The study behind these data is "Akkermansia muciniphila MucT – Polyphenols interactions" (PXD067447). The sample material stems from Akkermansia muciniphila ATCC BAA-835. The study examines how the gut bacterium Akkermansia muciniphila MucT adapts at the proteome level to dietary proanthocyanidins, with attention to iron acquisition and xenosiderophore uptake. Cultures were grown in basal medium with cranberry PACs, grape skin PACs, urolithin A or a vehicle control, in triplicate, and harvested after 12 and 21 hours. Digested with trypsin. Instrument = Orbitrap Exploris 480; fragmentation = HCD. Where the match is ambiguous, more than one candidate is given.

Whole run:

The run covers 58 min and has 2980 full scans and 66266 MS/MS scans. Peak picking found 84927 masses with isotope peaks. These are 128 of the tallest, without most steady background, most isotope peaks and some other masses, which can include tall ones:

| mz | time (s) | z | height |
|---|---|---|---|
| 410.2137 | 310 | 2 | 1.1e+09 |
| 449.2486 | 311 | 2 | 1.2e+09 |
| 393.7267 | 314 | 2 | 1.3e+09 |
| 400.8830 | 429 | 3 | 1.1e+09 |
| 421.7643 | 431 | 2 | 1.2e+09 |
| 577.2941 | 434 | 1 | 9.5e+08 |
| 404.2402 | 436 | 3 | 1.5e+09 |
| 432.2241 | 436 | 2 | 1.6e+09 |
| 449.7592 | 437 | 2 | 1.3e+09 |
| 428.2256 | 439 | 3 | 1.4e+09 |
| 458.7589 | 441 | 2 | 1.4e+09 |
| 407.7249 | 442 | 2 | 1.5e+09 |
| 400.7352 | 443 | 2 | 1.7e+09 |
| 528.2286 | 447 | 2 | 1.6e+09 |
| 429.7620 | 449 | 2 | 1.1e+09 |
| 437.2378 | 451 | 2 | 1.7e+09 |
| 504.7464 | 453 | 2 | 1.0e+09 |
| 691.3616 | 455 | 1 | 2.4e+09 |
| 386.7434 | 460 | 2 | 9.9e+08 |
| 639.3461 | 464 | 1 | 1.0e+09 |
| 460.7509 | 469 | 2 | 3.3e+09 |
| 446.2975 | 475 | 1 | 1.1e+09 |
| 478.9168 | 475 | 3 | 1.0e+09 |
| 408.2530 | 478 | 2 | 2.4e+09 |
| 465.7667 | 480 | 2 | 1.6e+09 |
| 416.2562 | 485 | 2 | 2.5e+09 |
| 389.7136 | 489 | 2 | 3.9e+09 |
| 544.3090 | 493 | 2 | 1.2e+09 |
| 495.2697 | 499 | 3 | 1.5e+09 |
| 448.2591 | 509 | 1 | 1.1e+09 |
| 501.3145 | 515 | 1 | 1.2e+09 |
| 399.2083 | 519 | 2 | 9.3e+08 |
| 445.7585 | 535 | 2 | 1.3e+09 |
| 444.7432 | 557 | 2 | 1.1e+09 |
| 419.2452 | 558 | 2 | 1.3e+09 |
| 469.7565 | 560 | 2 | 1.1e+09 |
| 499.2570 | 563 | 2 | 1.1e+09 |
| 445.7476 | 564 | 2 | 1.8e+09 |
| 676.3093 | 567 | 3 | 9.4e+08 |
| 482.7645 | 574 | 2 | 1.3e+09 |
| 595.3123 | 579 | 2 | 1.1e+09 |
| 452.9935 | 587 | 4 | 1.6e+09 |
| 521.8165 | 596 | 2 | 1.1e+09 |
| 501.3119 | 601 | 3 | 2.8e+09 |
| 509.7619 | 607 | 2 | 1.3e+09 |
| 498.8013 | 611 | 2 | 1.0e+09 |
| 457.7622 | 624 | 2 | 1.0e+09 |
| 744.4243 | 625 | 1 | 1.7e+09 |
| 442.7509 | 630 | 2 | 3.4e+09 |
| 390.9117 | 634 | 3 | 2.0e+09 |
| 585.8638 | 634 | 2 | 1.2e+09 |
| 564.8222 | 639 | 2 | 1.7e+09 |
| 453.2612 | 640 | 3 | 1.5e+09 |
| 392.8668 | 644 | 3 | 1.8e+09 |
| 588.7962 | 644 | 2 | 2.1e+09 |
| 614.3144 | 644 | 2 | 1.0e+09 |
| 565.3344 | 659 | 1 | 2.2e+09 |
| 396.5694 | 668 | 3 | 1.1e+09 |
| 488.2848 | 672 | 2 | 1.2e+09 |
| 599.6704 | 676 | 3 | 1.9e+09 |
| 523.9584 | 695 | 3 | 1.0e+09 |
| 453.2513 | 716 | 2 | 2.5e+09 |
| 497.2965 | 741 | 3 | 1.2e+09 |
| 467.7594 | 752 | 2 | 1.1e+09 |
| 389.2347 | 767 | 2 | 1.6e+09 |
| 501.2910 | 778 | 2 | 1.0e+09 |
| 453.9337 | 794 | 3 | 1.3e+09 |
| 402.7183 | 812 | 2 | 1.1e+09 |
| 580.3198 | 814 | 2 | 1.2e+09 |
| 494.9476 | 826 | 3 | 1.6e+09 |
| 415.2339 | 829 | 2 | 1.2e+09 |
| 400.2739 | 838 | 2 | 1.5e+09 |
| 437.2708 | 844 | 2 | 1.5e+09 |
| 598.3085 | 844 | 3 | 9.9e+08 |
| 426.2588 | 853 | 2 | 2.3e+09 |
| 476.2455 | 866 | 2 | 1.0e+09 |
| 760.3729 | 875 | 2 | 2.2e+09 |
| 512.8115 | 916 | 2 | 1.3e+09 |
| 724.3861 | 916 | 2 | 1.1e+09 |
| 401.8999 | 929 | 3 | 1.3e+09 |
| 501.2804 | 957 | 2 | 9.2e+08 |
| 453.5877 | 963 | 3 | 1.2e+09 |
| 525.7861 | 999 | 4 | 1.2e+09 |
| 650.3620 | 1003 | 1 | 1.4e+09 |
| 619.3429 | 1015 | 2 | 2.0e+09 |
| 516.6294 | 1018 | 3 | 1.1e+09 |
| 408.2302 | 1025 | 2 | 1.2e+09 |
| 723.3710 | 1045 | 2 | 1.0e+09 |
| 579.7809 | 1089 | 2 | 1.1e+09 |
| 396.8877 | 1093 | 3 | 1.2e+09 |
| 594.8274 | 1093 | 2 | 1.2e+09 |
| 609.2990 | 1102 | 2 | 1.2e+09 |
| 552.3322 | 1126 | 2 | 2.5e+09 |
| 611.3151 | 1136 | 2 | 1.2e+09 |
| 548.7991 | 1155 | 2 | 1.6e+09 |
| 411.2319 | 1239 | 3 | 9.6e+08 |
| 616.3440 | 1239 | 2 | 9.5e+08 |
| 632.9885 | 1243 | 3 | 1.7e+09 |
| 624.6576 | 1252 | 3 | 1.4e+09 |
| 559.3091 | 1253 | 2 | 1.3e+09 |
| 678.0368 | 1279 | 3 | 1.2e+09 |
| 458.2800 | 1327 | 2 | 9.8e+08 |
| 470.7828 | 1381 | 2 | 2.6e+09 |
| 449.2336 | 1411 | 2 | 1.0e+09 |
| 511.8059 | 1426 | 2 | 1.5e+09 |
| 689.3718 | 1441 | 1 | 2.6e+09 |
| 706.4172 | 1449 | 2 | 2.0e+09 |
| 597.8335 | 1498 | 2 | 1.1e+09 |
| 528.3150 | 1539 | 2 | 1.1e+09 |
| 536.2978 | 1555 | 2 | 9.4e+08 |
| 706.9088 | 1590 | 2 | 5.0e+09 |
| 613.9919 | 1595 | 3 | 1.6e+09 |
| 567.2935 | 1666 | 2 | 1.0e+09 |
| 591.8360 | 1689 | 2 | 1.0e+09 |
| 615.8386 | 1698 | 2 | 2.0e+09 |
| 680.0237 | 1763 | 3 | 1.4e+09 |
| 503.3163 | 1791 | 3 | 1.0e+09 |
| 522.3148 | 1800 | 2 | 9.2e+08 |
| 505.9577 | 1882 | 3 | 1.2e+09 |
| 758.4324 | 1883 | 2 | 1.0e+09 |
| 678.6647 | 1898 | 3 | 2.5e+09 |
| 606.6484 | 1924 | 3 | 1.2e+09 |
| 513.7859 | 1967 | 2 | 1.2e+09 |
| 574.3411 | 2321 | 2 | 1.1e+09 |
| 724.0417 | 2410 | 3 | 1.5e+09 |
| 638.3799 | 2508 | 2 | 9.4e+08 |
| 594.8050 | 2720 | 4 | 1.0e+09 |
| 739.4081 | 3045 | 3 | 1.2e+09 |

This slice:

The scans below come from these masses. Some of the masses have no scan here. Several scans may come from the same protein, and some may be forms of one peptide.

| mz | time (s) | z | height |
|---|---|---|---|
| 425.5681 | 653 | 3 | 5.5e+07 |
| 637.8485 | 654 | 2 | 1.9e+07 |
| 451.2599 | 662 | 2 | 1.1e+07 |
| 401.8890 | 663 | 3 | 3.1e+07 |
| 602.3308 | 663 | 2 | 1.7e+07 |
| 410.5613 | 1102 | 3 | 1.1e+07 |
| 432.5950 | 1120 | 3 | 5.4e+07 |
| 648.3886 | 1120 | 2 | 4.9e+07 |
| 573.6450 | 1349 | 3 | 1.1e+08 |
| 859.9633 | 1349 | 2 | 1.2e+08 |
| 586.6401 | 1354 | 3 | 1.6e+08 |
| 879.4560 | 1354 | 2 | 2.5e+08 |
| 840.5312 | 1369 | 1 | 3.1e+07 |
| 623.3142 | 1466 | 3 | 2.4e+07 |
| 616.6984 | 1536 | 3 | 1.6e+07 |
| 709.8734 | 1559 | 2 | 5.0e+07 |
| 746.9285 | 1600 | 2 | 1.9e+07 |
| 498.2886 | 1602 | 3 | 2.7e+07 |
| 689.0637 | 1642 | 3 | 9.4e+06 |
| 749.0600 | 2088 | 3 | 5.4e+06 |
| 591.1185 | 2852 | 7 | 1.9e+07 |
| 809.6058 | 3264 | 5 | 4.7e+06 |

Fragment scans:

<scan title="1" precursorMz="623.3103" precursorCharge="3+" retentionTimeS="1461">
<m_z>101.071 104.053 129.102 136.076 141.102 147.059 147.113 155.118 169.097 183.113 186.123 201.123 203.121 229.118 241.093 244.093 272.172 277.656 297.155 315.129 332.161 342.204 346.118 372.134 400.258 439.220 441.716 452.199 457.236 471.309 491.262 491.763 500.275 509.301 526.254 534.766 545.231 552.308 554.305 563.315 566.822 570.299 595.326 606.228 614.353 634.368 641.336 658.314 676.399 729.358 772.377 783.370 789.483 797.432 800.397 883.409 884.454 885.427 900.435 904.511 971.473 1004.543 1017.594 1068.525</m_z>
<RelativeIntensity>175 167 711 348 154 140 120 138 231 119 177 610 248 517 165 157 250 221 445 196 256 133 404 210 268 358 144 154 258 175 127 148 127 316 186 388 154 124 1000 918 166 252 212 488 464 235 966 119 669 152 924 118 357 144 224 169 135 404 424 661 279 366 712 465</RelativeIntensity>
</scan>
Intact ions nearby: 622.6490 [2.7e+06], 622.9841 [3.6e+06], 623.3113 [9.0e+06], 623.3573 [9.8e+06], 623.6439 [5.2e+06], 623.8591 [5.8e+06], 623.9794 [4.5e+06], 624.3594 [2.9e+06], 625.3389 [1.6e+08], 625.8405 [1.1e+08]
First choice: VMNEAIAAPAQMSPNAPR (confidence 99%)
Protein: Polyribonucleotide nucleotidyltransferase (pnp, B2UNA9)
Peak identities: 101.07 immonium Q, 104.05 immonium M, 203.12 a_2, 272.17 y_2, 277.66 y_5 2+, 297.16 internal PAQ, 315.13 internal NEA, 441.72 y_8-H2O 2+, 526.25 y_10-NH3 2+, 534.77 y_10 2+, 554.31 y_5, 641.34 y_6, 729.36 b_7, 772.38 y_7, 783.37 b_8-NH3, 800.40 b_8, 883.41 y_8-NH3, 900.44 y_8, 971.47 y_9, 1068.53 y_10
Likely also present: EVLDLIGGSSKK, 2+, precursor 623.36. Ions: 147.11 y_1, 229.12 b_2, 342.20 b_3, 563.32 y_6, 676.40 y_7, 789.48 y_8, 904.51 y_9, 1017.59 y_10

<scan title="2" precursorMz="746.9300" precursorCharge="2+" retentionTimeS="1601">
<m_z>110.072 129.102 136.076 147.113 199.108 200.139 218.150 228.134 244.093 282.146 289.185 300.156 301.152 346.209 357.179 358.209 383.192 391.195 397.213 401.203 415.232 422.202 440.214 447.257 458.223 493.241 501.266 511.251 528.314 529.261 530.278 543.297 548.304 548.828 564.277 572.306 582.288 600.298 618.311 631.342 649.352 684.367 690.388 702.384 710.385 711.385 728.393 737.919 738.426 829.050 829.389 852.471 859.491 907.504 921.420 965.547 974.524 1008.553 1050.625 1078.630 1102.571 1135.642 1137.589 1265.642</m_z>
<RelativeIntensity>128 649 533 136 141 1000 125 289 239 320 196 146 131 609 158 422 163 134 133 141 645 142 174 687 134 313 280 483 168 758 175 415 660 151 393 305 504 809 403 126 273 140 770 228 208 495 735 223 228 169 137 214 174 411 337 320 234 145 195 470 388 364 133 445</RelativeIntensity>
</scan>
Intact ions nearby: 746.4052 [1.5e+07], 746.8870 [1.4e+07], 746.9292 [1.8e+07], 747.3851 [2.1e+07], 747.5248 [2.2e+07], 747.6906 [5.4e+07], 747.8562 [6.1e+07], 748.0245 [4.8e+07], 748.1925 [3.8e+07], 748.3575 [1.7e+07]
First choice: IPADRIGELIGPGGK (confidence 99%)
Protein: Polyribonucleotide nucleotidyltransferase (pnp, B2UNA9)
Peak identities: 129.10 y_1-H2O, 147.11 y_1, 282.15 internal IGE-H2O, 300.16 internal IGE, 358.21 y_4, 397.21 b_4, 415.23 y_5, 528.31 y_6, 548.83 y_11 2+, 690.39 y_14 2+, 737.92 precursor-H2O 2+, 738.43 precursor-NH3 2+, 852.47 b_8, 965.55 b_9, 1078.63 b_10, 1135.64 b_11
Likely also present: NIYGADGVELTAAAK, 2+, precursor 746.89. Ions: 218.15 y_2, 228.13 b_2, 859.49 y_9, 974.52 y_10, 1102.57 y_12, 1265.64 y_13

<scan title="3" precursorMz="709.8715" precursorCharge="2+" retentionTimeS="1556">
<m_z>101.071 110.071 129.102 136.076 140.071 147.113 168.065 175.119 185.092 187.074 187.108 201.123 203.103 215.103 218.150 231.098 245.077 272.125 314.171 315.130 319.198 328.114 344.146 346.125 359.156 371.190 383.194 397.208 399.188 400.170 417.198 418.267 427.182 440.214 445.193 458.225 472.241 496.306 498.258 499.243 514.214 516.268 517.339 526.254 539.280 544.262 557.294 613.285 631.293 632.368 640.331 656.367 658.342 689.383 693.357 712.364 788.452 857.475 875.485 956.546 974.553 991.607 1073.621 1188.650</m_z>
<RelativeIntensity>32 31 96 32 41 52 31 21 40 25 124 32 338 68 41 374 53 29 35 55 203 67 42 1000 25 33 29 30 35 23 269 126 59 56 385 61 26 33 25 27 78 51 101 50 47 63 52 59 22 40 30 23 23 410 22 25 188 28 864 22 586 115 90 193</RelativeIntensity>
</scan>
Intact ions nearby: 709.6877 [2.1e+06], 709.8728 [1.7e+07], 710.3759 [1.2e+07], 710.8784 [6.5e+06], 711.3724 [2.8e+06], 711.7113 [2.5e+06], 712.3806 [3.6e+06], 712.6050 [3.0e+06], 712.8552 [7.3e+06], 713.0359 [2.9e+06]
First choice: TEDVVSVGDVVTAK (confidence 99%)
Protein: Polyribonucleotide nucleotidyltransferase (pnp, B2UNA9)
Peak identities: 129.10 y_1-H2O, 147.11 y_1, 187.11 internal VS, 201.12 y_2-NH3, 203.10 a_2, 215.10 internal DV, 218.15 y_2, 231.10 b_2, 245.08 internal ED, 272.13 internal VGD, 314.17 internal DVV, 319.20 y_3, 328.11 b_3-H2O, 344.15 internal EDV, 346.13 b_3, 359.16 internal SVGD, 371.19 internal VGDV, 417.20 a_4, 418.27 y_4, 427.18 b_4-H2O, 445.19 b_4, 516.27 a_5, 517.34 y_5, 526.25 b_5-H2O, 544.26 b_5, 613.29 b_6-H2O, 631.29 b_6, 632.37 y_6, 689.38 y_7, 788.45 y_8, 857.48 y_9-H2O, 875.49 y_9, 956.55 y_10-H2O, 974.55 y_10, 1073.62 y_11, 1188.65 y_12

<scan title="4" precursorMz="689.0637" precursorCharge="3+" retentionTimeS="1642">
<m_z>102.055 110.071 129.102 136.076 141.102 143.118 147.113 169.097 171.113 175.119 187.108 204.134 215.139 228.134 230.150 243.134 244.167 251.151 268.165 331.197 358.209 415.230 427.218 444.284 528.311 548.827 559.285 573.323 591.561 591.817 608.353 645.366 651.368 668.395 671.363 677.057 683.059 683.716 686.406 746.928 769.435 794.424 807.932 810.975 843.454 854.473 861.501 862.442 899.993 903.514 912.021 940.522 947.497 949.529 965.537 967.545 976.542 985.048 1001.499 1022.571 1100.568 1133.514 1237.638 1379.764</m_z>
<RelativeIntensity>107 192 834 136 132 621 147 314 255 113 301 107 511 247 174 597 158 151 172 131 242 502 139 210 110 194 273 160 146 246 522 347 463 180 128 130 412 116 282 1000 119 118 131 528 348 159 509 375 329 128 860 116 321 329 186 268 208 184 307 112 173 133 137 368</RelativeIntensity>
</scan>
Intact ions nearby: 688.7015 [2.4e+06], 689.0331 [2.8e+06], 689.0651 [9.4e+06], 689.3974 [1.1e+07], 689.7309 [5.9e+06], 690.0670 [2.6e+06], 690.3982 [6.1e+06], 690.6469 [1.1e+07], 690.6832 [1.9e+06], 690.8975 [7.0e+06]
Against scan 2, the neutral mass is about 572.32 Da heavier. Recurring here: scan 2's y_1, y_4, y_5, y_6 and y_11 2+. Moved by the same mass, divided by the ion's charge: scan 2's y_14 2+ to 976.54 (y_19 2+ here).
First choice: IETTKIPADRIGELIGPGGK (confidence 99%)
Protein: Polyribonucleotide nucleotidyltransferase (pnp, B2UNA9)
Peak identities: 102.06 immonium E, 129.10 y_1-H2O, 141.10 internal PA-CO, 143.12 internal IG-CO, 147.11 y_1, 169.10 internal PA, 171.11 internal IG, 187.11 y_2-NH3, 204.13 y_2, 215.14 a_2, 230.15 internal TK, 243.13 b_2, 268.17 internal IGP, 331.20 internal TTK, 358.21 y_4, 415.23 y_5, 427.22 b_4-H2O, 444.28 internal TTKI, 528.31 y_6, 548.83 y_11 2+, 573.32 b_5, 608.35 y_18 3+, 651.37 y_19 3+, 668.40 b_6-H2O, 683.06 precursor-H2O 3+, 686.41 b_6, 746.93 y_15 2+, 769.44 b_14 2+, 810.98 y_16 2+, 861.50 y_17 2+, 903.51 y_18-NH3 2+, 912.02 y_18 2+, 967.55 y_19-H2O 2+, 976.54 y_19 2+, 1379.76 y_14

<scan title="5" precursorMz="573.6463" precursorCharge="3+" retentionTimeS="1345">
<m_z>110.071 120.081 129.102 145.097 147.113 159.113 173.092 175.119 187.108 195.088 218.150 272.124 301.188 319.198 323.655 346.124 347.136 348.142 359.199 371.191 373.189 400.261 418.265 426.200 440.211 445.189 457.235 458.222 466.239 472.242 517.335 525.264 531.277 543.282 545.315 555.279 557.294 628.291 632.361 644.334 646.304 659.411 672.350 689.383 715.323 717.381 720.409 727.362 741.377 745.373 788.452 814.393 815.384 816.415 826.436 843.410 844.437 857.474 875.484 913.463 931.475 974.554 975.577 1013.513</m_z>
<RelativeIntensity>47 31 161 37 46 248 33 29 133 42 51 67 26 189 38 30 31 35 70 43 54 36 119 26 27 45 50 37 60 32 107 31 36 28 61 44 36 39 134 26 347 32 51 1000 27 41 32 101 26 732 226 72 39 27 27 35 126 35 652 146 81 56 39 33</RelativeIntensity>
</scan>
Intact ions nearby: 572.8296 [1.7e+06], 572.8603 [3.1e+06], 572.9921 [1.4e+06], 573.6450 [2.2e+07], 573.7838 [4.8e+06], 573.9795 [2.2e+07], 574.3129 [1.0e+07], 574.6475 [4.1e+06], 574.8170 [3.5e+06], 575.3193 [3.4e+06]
Compared with scan 3, the neutral mass is about 300.19 Da heavier. Shared peaks include that scan's y_3, y_4, y_5, y_6, y_7, y_8, y_9 and y_10. Moved by the same mass: scan 3's b_2 to 531.28 (b_5 here), b_3 to 646.30 (b_6 here), b_4 to 745.37 (b_7 here), b_5 to 844.44 (b_8 here), b_6 to 931.48 (b_9 here).
First choice: TAKTEDVVSVGDVVTAK (confidence 99%)
Protein: Polyribonucleotide nucleotidyltransferase (pnp, B2UNA9)
Peak identities: 129.10 y_1-H2O, 145.10 a_2, 147.11 y_1, 159.11 internal VS-CO, 173.09 b_2, 187.11 internal VS, 218.15 y_2, 272.12 internal VGD, 301.19 b_3, 319.20 y_3, 323.66 b_6 2+, 346.12 internal TED, 371.19 internal VGDV, 373.19 b_7 2+, 418.27 y_4, 457.24 b_9-H2O 2+, 466.24 b_9 2+, 517.34 y_5, 531.28 b_5, 628.29 b_6-H2O, 632.36 y_6, 646.30 b_6, 672.35 y_7-NH3, 689.38 y_7, 717.38 a_7, 727.36 b_7-H2O, 745.37 b_7, 788.45 y_8, 826.44 b_8-H2O, 844.44 b_8, 857.47 y_9-H2O, 875.48 y_9, 913.46 b_9-H2O, 931.48 b_9, 974.55 y_10, 1013.51 b_10-NH3

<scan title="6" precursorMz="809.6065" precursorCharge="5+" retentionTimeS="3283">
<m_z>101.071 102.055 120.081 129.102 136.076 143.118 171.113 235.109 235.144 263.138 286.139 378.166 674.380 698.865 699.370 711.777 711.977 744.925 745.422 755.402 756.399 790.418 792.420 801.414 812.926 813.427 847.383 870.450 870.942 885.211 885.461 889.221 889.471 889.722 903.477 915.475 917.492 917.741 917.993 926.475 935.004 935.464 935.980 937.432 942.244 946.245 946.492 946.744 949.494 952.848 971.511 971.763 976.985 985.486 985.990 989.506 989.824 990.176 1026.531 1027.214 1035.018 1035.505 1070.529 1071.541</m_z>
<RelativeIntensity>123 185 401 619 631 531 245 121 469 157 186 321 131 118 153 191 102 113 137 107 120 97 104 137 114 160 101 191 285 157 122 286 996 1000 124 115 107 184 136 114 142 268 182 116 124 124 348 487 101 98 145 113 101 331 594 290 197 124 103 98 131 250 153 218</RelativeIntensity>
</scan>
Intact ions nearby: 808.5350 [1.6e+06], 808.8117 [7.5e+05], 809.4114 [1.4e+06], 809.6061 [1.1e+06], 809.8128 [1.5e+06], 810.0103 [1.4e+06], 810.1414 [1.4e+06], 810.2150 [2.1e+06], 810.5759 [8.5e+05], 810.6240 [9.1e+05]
First choice: unknown

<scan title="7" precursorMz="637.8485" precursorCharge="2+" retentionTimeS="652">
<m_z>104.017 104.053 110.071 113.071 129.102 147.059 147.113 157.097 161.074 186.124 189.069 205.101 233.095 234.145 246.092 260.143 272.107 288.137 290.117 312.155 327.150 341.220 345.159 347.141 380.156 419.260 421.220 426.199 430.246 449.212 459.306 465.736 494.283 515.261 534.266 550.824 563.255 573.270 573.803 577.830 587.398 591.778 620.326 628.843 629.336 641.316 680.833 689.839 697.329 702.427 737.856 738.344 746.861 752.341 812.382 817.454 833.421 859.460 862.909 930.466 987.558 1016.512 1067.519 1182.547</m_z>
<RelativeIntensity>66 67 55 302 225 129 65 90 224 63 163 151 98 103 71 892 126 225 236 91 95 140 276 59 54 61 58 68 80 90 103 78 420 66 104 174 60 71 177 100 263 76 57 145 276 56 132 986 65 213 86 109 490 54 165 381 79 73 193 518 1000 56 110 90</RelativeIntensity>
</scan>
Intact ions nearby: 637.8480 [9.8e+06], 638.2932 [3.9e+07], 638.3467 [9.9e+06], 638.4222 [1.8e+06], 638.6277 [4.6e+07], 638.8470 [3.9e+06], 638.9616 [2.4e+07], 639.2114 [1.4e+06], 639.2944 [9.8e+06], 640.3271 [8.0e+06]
First choice: C[+71.0371]IGIDDKGRVK (confidence 90%)
Protein: Polyribonucleotide nucleotidyltransferase (pnp, B2UNA9)
Peak identities: 129.10 y_1-H2O, 147.06 a_1, 147.11 y_1, 186.12 internal KG, 260.14 a_2, 288.14 b_2, 327.15 b_3-H2O, 345.16 b_3, 459.31 y_4, 494.28 y_9 2+, 515.26 b_9 2+, 550.82 y_10 2+, 573.27 b_5, 587.40 y_5, 628.84 precursor-H2O 2+, 629.34 precursor-NH3 2+, 702.43 y_6, 817.45 y_7, 987.56 y_9

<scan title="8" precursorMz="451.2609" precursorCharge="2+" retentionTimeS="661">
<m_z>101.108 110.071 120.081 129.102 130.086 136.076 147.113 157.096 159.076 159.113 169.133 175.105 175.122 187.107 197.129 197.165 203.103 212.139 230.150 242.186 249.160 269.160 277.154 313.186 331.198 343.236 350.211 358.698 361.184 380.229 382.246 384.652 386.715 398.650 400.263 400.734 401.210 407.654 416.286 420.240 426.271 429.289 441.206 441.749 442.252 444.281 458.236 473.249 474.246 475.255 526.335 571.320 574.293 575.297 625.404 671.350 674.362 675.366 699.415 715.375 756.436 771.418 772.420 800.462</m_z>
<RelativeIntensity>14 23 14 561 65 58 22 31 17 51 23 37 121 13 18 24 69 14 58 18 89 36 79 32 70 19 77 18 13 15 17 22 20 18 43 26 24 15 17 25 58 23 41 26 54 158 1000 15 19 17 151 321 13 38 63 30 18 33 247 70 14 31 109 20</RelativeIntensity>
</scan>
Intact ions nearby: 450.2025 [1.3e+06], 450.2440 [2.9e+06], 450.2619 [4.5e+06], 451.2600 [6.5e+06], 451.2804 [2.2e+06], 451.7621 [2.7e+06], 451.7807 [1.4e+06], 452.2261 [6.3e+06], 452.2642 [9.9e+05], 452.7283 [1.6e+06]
First choice: TTKIPADR (confidence 99%)
Protein: Polyribonucleotide nucleotidyltransferase (pnp, B2UNA9)
Peak identities: 101.11 immonium K, 175.11 a_2, 203.10 b_2, 212.14 internal TK-H2O, 230.15 internal TK, 242.19 internal KI, 313.19 b_3-H2O, 331.20 b_3, 343.24 internal TKI, 350.21 y_6 2+, 361.18 y_3, 400.73 y_7 2+, 416.29 a_4, 426.27 b_4-H2O, 441.21 y_4-NH3, 442.25 precursor-H2O 2+, 444.28 b_4, 458.24 y_4, 571.32 y_5, 699.42 y_6, 800.46 y_7

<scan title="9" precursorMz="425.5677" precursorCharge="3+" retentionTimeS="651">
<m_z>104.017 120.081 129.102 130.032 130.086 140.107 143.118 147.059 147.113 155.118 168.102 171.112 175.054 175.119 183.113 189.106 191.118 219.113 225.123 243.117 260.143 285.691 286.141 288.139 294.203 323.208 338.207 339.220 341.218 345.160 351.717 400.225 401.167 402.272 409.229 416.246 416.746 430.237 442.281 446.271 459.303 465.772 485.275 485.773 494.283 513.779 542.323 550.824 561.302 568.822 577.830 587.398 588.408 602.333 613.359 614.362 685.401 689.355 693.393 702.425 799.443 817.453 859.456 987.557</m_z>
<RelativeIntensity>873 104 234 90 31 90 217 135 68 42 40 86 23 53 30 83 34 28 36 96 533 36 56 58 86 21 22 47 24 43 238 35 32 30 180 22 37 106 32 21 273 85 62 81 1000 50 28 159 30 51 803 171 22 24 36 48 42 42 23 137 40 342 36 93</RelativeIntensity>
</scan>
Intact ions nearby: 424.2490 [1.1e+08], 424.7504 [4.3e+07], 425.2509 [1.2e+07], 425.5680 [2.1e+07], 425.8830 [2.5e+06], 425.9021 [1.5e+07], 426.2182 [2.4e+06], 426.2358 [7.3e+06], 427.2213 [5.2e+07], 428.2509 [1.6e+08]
Same neutral mass as scan 7, in a different charge state and at about the same time. Recurring here: scan 7's y_1, y_4, y_5, y_6, y_7, y_9, y_9 2+ and y_10 2+.
First choice: C[+71.0371]IGIDDKGRVK (confidence 90%)
Protein: Polyribonucleotide nucleotidyltransferase (pnp, B2UNA9)
Peak identities: 129.10 y_1-H2O, 130.09 y_1-NH3, 143.12 internal IG-CO, 147.06 a_1, 147.11 y_1, 171.11 internal IG, 260.14 a_2, 285.69 y_5-NH3 2+, 286.14 internal GID, 288.14 b_2, 294.20 y_5 2+, 345.16 b_3, 351.72 y_6 2+, 400.23 y_7-H2O 2+, 401.17 internal GIDD, 409.23 y_7 2+, 442.28 y_4-NH3, 459.30 y_4, 465.77 y_8 2+, 485.28 y_9-H2O 2+, 485.77 y_9-NH3 2+, 494.28 y_9 2+, 550.82 y_10 2+, 587.40 y_5, 685.40 y_6-NH3, 702.43 y_6, 799.44 y_7-H2O, 817.45 y_7, 987.56 y_9

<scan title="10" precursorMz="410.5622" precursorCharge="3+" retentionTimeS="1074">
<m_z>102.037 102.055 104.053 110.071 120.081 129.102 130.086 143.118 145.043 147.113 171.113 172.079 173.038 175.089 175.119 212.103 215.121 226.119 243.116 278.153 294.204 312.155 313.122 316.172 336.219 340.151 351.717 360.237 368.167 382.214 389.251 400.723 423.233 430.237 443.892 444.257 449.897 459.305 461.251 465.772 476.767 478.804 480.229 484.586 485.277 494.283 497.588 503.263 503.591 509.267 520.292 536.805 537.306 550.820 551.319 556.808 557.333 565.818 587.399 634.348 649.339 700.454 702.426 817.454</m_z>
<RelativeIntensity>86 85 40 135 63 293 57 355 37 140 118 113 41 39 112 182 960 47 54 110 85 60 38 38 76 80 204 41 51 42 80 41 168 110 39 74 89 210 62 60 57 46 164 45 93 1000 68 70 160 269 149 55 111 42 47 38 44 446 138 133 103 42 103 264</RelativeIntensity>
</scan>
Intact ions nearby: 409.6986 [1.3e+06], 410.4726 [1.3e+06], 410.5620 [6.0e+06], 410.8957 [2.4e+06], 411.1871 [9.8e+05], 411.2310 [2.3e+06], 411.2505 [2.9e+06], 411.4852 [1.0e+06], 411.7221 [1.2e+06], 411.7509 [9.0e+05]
Against scan 9, this peptide measures about 45.02 Da lighter. Shared peaks include scan 9's y_5, y_5 2+, y_6, y_6 2+, y_7, y_8 2+, y_9 2+ and y_10 2+. Moved by the same mass: that scan's b_2 to 243.12.
First choice: [+26.0157]-CIGIDDKGRVK (confidence 85%)
Protein: Polyribonucleotide nucleotidyltransferase (pnp, B2UNA9)
Peak identities: 102.04 a_1, 129.10 y_1-H2O, 130.09 y_1-NH3, 143.12 internal IG-CO, 147.11 y_1, 171.11 internal IG, 215.12 a_2, 243.12 b_2, 294.20 y_5 2+, 351.72 y_6 2+, 459.31 y_4, 465.77 y_8 2+, 485.28 y_9-H2O 2+, 494.28 y_9 2+, 550.82 y_10 2+, 551.32 y_10 2+ iso1, 587.40 y_5, 702.43 y_6, 817.45 y_7

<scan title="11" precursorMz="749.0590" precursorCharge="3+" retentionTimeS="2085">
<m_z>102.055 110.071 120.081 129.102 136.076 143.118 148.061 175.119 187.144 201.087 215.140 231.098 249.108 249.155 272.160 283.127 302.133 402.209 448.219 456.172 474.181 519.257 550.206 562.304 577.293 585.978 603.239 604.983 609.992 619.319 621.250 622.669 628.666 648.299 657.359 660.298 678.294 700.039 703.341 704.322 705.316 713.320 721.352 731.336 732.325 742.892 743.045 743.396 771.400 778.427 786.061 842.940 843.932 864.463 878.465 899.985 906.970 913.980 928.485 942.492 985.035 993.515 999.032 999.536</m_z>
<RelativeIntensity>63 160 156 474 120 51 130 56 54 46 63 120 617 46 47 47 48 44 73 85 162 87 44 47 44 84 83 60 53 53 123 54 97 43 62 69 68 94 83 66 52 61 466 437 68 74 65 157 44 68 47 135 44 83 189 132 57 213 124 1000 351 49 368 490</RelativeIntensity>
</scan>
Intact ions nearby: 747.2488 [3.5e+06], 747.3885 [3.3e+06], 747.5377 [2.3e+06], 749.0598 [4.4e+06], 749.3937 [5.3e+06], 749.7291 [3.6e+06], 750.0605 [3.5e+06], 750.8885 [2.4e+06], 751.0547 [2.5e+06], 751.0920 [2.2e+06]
First choice: MSIRAALRDAKAAEAEAAGITE (confidence 90%)
Protein: Polyribonucleotide nucleotidyltransferase (pnp, B2UNA9)
Peak identities: 102.06 immonium E, 148.06 y_1, 231.10 y_2-H2O, 249.11 y_2, 272.16 internal GIT, 743.05 precursor-H2O 3+, 778.43 b_15 2+, 842.94 b_16 2+, 843.93 y_17 2+, 878.47 b_17 2+, 913.98 b_18 2+, 942.49 b_19 2+, 999.03 b_20 2+, 999.54 b_20 2+ iso1

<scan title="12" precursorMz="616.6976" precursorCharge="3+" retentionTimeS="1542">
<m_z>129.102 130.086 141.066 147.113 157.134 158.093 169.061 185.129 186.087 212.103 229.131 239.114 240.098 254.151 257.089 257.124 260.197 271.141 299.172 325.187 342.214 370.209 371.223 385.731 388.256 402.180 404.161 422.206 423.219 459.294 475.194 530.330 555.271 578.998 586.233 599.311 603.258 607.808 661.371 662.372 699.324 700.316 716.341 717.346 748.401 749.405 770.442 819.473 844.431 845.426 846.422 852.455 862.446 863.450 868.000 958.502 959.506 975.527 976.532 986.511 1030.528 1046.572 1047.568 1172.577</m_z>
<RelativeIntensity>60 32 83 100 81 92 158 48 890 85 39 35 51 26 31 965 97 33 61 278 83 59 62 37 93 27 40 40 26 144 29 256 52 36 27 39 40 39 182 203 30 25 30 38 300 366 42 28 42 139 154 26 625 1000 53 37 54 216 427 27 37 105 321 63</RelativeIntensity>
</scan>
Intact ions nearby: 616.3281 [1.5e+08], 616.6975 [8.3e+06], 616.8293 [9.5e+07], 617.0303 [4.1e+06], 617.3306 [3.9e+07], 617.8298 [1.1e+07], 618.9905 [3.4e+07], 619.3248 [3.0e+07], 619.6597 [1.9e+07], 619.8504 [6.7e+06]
Compared with scan 2, the neutral mass is about 355.23 Da heavier. The peaks in common include that scan's b_8 and y_1. Shifted by that mass, divided by the ion's charge: that scan's y_5 to 770.44 (y_8 here), y_14 2+ to 868.00 (y_17 2+ here).
First choice: IPADRIGELIGPGGKNIK (confidence 90%)
Protein: Polyribonucleotide nucleotidyltransferase (pnp, B2UNA9)
Peak identities: 129.10 y_1-H2O, 130.09 y_1-NH3, 147.11 y_1, 260.20 y_2, 325.19 b_6-NH3 2+, 385.73 y_8 2+, 579.00 y_17 3+, 770.44 y_8, 819.47 y_16 2+, 852.46 b_8, 868.00 y_17 2+
Likely also present: ANALNSMAAQIK, 2+, precursor 616.33. Ions: 186.09 b_2, 257.12 b_3, 370.21 b_4, 388.26 y_3, 459.29 y_4, 530.33 y_5, 661.37 y_6, 748.40 y_7, 862.45 y_8, 975.53 y_9, 1046.57 y_10

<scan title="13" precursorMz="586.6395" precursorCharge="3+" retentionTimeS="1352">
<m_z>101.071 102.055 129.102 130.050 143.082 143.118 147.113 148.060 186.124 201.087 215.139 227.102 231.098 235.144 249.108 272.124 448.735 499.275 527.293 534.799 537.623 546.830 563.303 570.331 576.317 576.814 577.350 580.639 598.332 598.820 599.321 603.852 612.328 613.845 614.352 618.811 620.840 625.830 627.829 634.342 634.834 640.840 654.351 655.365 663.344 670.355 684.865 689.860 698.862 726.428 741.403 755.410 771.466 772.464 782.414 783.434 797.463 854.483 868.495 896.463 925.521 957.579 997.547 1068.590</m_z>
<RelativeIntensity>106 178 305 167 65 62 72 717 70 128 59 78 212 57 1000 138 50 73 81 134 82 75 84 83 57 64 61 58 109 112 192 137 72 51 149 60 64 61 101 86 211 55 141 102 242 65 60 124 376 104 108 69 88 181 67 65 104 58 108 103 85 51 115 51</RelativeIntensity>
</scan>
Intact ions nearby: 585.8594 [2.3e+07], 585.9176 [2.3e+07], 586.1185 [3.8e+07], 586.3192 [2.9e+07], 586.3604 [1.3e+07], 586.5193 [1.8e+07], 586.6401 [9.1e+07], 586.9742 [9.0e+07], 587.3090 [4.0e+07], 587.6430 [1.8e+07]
Compared with scan 11, this peptide measures about 487.26 Da lighter. The peaks in common include that scan's y_1 and y_2. Shifted by that mass, divided by the ion's charge: that scan's b_15 2+ to 534.80 (b_11 2+ here), b_16 2+ to 599.32 (b_12 2+ here), b_17 2+ to 634.83 (b_13 2+ here), b_18 2+ to 670.36 (b_14 2+ here), b_19 2+ to 698.86 (b_15 2+ here).
First choice: AALRDAKAAEAEAAGITE (confidence 99%)
Protein: Polyribonucleotide nucleotidyltransferase (pnp, B2UNA9)
Peak identities: 102.06 immonium E, 130.05 y_1-H2O, 143.08 b_2, 148.06 y_1, 201.09 internal AE, 215.14 internal IT, 231.10 y_2-H2O, 249.11 y_2, 272.12 internal AAE, 499.28 b_10 2+, 527.29 b_5, 534.80 b_11 2+, 580.64 precursor-H2O 3+, 598.33 b_6, 599.32 b_12 2+, 625.83 b_13-H2O 2+, 634.83 b_13 2+, 670.36 b_14 2+, 689.86 b_15-H2O 2+, 698.86 b_15 2+, 726.43 b_7, 755.41 b_16 2+, 797.46 b_8, 868.50 b_9, 997.55 b_10, 1068.59 b_11

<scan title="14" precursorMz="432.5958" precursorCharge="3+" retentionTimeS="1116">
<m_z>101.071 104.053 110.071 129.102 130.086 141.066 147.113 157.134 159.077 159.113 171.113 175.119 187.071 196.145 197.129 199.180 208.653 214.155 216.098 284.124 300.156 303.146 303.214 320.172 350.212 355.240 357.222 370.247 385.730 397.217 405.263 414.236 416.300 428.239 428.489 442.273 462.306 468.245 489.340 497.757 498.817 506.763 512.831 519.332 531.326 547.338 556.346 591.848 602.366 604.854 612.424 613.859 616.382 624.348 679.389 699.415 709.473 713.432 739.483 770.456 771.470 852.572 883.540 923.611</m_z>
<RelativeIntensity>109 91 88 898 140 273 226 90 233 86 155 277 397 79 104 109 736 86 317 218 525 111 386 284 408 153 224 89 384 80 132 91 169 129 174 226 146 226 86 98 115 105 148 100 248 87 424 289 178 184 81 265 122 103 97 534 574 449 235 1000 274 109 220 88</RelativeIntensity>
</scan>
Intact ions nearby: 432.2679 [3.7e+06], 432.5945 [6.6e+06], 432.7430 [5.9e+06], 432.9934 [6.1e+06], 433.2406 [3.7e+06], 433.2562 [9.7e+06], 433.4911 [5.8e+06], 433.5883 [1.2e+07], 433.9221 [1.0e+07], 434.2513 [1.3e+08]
Compared with scan 12, the neutral mass is about 552.31 Da lighter. The peaks in common include that scan's y_1, y_8 and y_8 2+. Shifted by that mass, divided by the ion's charge: that scan's b_8 to 300.16 (b_3 here), y_17 2+ to 591.85 (y_12 2+ here).
First choice: IGELIGPGGKNIK (confidence 99%)
Protein: Polyribonucleotide nucleotidyltransferase (pnp, B2UNA9)
Peak identities: 129.10 y_1-H2O, 130.09 y_1-NH3, 147.11 y_1, 171.11 b_2, 300.16 b_3, 357.22 y_7 2+, 385.73 y_8 2+, 442.27 y_9 2+, 498.82 y_10 2+, 591.85 y_12 2+, 616.38 y_6, 713.43 y_7, 770.46 y_8, 883.54 y_9
Likely also present: QLKDMGDKLPADLKR, 4+, precursor 432.74. Ions: 175.12 y_1, 303.21 y_2, 370.25 b_3, 416.30 y_3, 531.33 y_4, 602.37 y_5, 699.42 y_6

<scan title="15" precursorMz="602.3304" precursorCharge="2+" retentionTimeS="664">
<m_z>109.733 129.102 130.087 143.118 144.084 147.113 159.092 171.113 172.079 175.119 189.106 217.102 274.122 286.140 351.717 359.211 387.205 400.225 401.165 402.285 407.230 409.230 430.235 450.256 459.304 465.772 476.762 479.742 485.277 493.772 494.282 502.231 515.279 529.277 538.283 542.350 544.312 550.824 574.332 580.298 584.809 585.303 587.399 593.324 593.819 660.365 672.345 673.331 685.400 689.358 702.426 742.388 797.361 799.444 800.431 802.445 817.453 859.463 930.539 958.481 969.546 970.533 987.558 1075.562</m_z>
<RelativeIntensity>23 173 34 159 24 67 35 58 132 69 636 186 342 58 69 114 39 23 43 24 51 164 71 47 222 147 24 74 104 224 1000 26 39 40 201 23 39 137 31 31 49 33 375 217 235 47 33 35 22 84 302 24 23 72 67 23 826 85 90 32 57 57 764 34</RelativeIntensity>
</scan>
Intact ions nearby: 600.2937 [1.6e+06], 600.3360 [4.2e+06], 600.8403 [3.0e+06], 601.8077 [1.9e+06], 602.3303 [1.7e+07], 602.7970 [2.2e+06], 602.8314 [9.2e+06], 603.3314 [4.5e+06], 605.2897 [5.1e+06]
Relative to scan 10, the neutral mass is about 26.02 Da lighter. Recurring here: scan 10's y_4, y_5, y_6, y_6 2+, y_7, y_8 2+, y_9 2+ and y_10 2+. Shifted by that mass: scan 10's b_2 to 217.10.
First choice: CIGIDDKGRVK (confidence 99%)
Protein: Polyribonucleotide nucleotidyltransferase (pnp, B2UNA9)
Peak identities: 129.10 y_1-H2O, 130.09 y_1-NH3, 143.12 internal IG-CO, 147.11 y_1, 171.11 internal IG, 189.11 a_2, 217.10 b_2, 274.12 b_3, 286.14 internal GID, 351.72 y_6 2+, 359.21 a_4, 387.21 b_4, 400.23 y_7-H2O 2+, 401.17 internal GIDD, 402.29 y_3, 409.23 y_7 2+, 459.30 y_4, 465.77 y_8 2+, 479.74 b_9 2+, 485.28 y_9-H2O 2+, 494.28 y_9 2+, 502.23 b_5, 529.28 b_10 2+, 550.82 y_10 2+, 587.40 y_5, 593.32 precursor-H2O 2+, 593.82 precursor-NH3 2+, 685.40 y_6-NH3, 702.43 y_6, 799.44 y_7-H2O, 800.43 y_7-NH3, 817.45 y_7, 930.54 y_8, 958.48 b_9, 969.55 y_9-H2O, 970.53 y_9-NH3, 987.56 y_9

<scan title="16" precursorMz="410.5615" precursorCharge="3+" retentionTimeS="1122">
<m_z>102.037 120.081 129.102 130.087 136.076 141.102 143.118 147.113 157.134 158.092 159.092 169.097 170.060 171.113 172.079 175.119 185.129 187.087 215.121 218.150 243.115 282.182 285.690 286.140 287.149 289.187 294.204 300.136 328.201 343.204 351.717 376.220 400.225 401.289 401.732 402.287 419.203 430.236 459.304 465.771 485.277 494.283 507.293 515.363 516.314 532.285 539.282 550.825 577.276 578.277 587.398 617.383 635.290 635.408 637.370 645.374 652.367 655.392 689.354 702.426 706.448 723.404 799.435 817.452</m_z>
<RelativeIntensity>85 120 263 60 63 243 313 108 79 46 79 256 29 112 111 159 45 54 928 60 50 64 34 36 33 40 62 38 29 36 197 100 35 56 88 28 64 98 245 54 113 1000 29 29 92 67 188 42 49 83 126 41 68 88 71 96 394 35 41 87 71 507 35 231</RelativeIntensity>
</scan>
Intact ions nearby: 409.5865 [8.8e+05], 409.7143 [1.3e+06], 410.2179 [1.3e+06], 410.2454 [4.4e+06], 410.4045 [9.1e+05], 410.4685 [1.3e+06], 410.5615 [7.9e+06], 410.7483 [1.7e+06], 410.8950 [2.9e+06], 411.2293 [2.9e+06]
Same precursor as scan 10. Shared peaks include that scan's y_5, y_5 2+, y_6, y_6 2+, y_7, y_8 2+, y_9 2+ and y_10 2+.
First choice: [+26.0157]-CIGIDDKGRVK (confidence 85%)
Protein: Polyribonucleotide nucleotidyltransferase (pnp, B2UNA9)
Peak identities: 102.04 a_1, 129.10 y_1-H2O, 130.09 y_1-NH3, 143.12 internal IG-CO, 147.11 y_1, 171.11 internal IG, 215.12 a_2, 243.12 b_2, 285.69 y_5-NH3 2+, 286.14 internal GID, 294.20 y_5 2+, 300.14 b_3, 343.20 y_6-NH3 2+, 351.72 y_6 2+, 400.23 y_7-H2O 2+, 402.29 y_3, 459.30 y_4, 465.77 y_8 2+, 485.28 y_9-H2O 2+, 494.28 y_9 2+, 550.83 y_10 2+, 587.40 y_5, 702.43 y_6, 799.44 y_7-H2O, 817.45 y_7

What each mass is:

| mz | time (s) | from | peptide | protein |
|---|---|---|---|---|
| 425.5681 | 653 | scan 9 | C[+71.0371]IGIDDKGRVK | pnp |
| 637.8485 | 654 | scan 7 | C[+71.0371]IGIDDKGRVK | pnp |
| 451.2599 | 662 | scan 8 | TTKIPADR | pnp |
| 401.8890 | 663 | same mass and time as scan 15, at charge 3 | CIGIDDKGRVK | pnp |
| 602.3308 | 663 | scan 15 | CIGIDDKGRVK | pnp |
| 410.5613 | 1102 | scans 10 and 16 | [+26.0157]-CIGIDDKGRVK | pnp |
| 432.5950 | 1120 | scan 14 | IGELIGPGGKNIK | pnp |
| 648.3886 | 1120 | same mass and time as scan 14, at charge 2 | IGELIGPGGKNIK | pnp |
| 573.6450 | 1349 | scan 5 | TAKTEDVVSVGDVVTAK | pnp |
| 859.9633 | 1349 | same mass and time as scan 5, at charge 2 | TAKTEDVVSVGDVVTAK | pnp |
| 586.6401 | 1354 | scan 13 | AALRDAKAAEAEAAGITE | pnp |
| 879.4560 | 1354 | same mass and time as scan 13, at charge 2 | AALRDAKAAEAEAAGITE | pnp |
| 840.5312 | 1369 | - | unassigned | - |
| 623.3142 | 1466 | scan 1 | VMNEAIAAPAQMSPNAPR | pnp |
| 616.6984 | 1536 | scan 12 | IPADRIGELIGPGGKNIK | pnp |
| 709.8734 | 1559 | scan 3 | TEDVVSVGDVVTAK | pnp |
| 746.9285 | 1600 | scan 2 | IPADRIGELIGPGGK | pnp |
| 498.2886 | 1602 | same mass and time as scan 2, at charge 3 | IPADRIGELIGPGGK | pnp |
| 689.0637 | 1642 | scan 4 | IETTKIPADRIGELIGPGGK | pnp |
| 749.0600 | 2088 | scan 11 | MSIRAALRDAKAAEAEAAGITE | pnp |
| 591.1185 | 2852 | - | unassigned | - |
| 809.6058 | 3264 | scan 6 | unassigned | - |

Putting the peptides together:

- Scans 1, 2, 3, 4, 5, 7, 8, 9, 10, 11, 12, 13, 14, 15 and 16: 11 peptides of Polyribonucleotide nucleotidyltransferase (pnp, B2UNA9). These scans cover residues 543-583 and 665-714 of its 714 residues.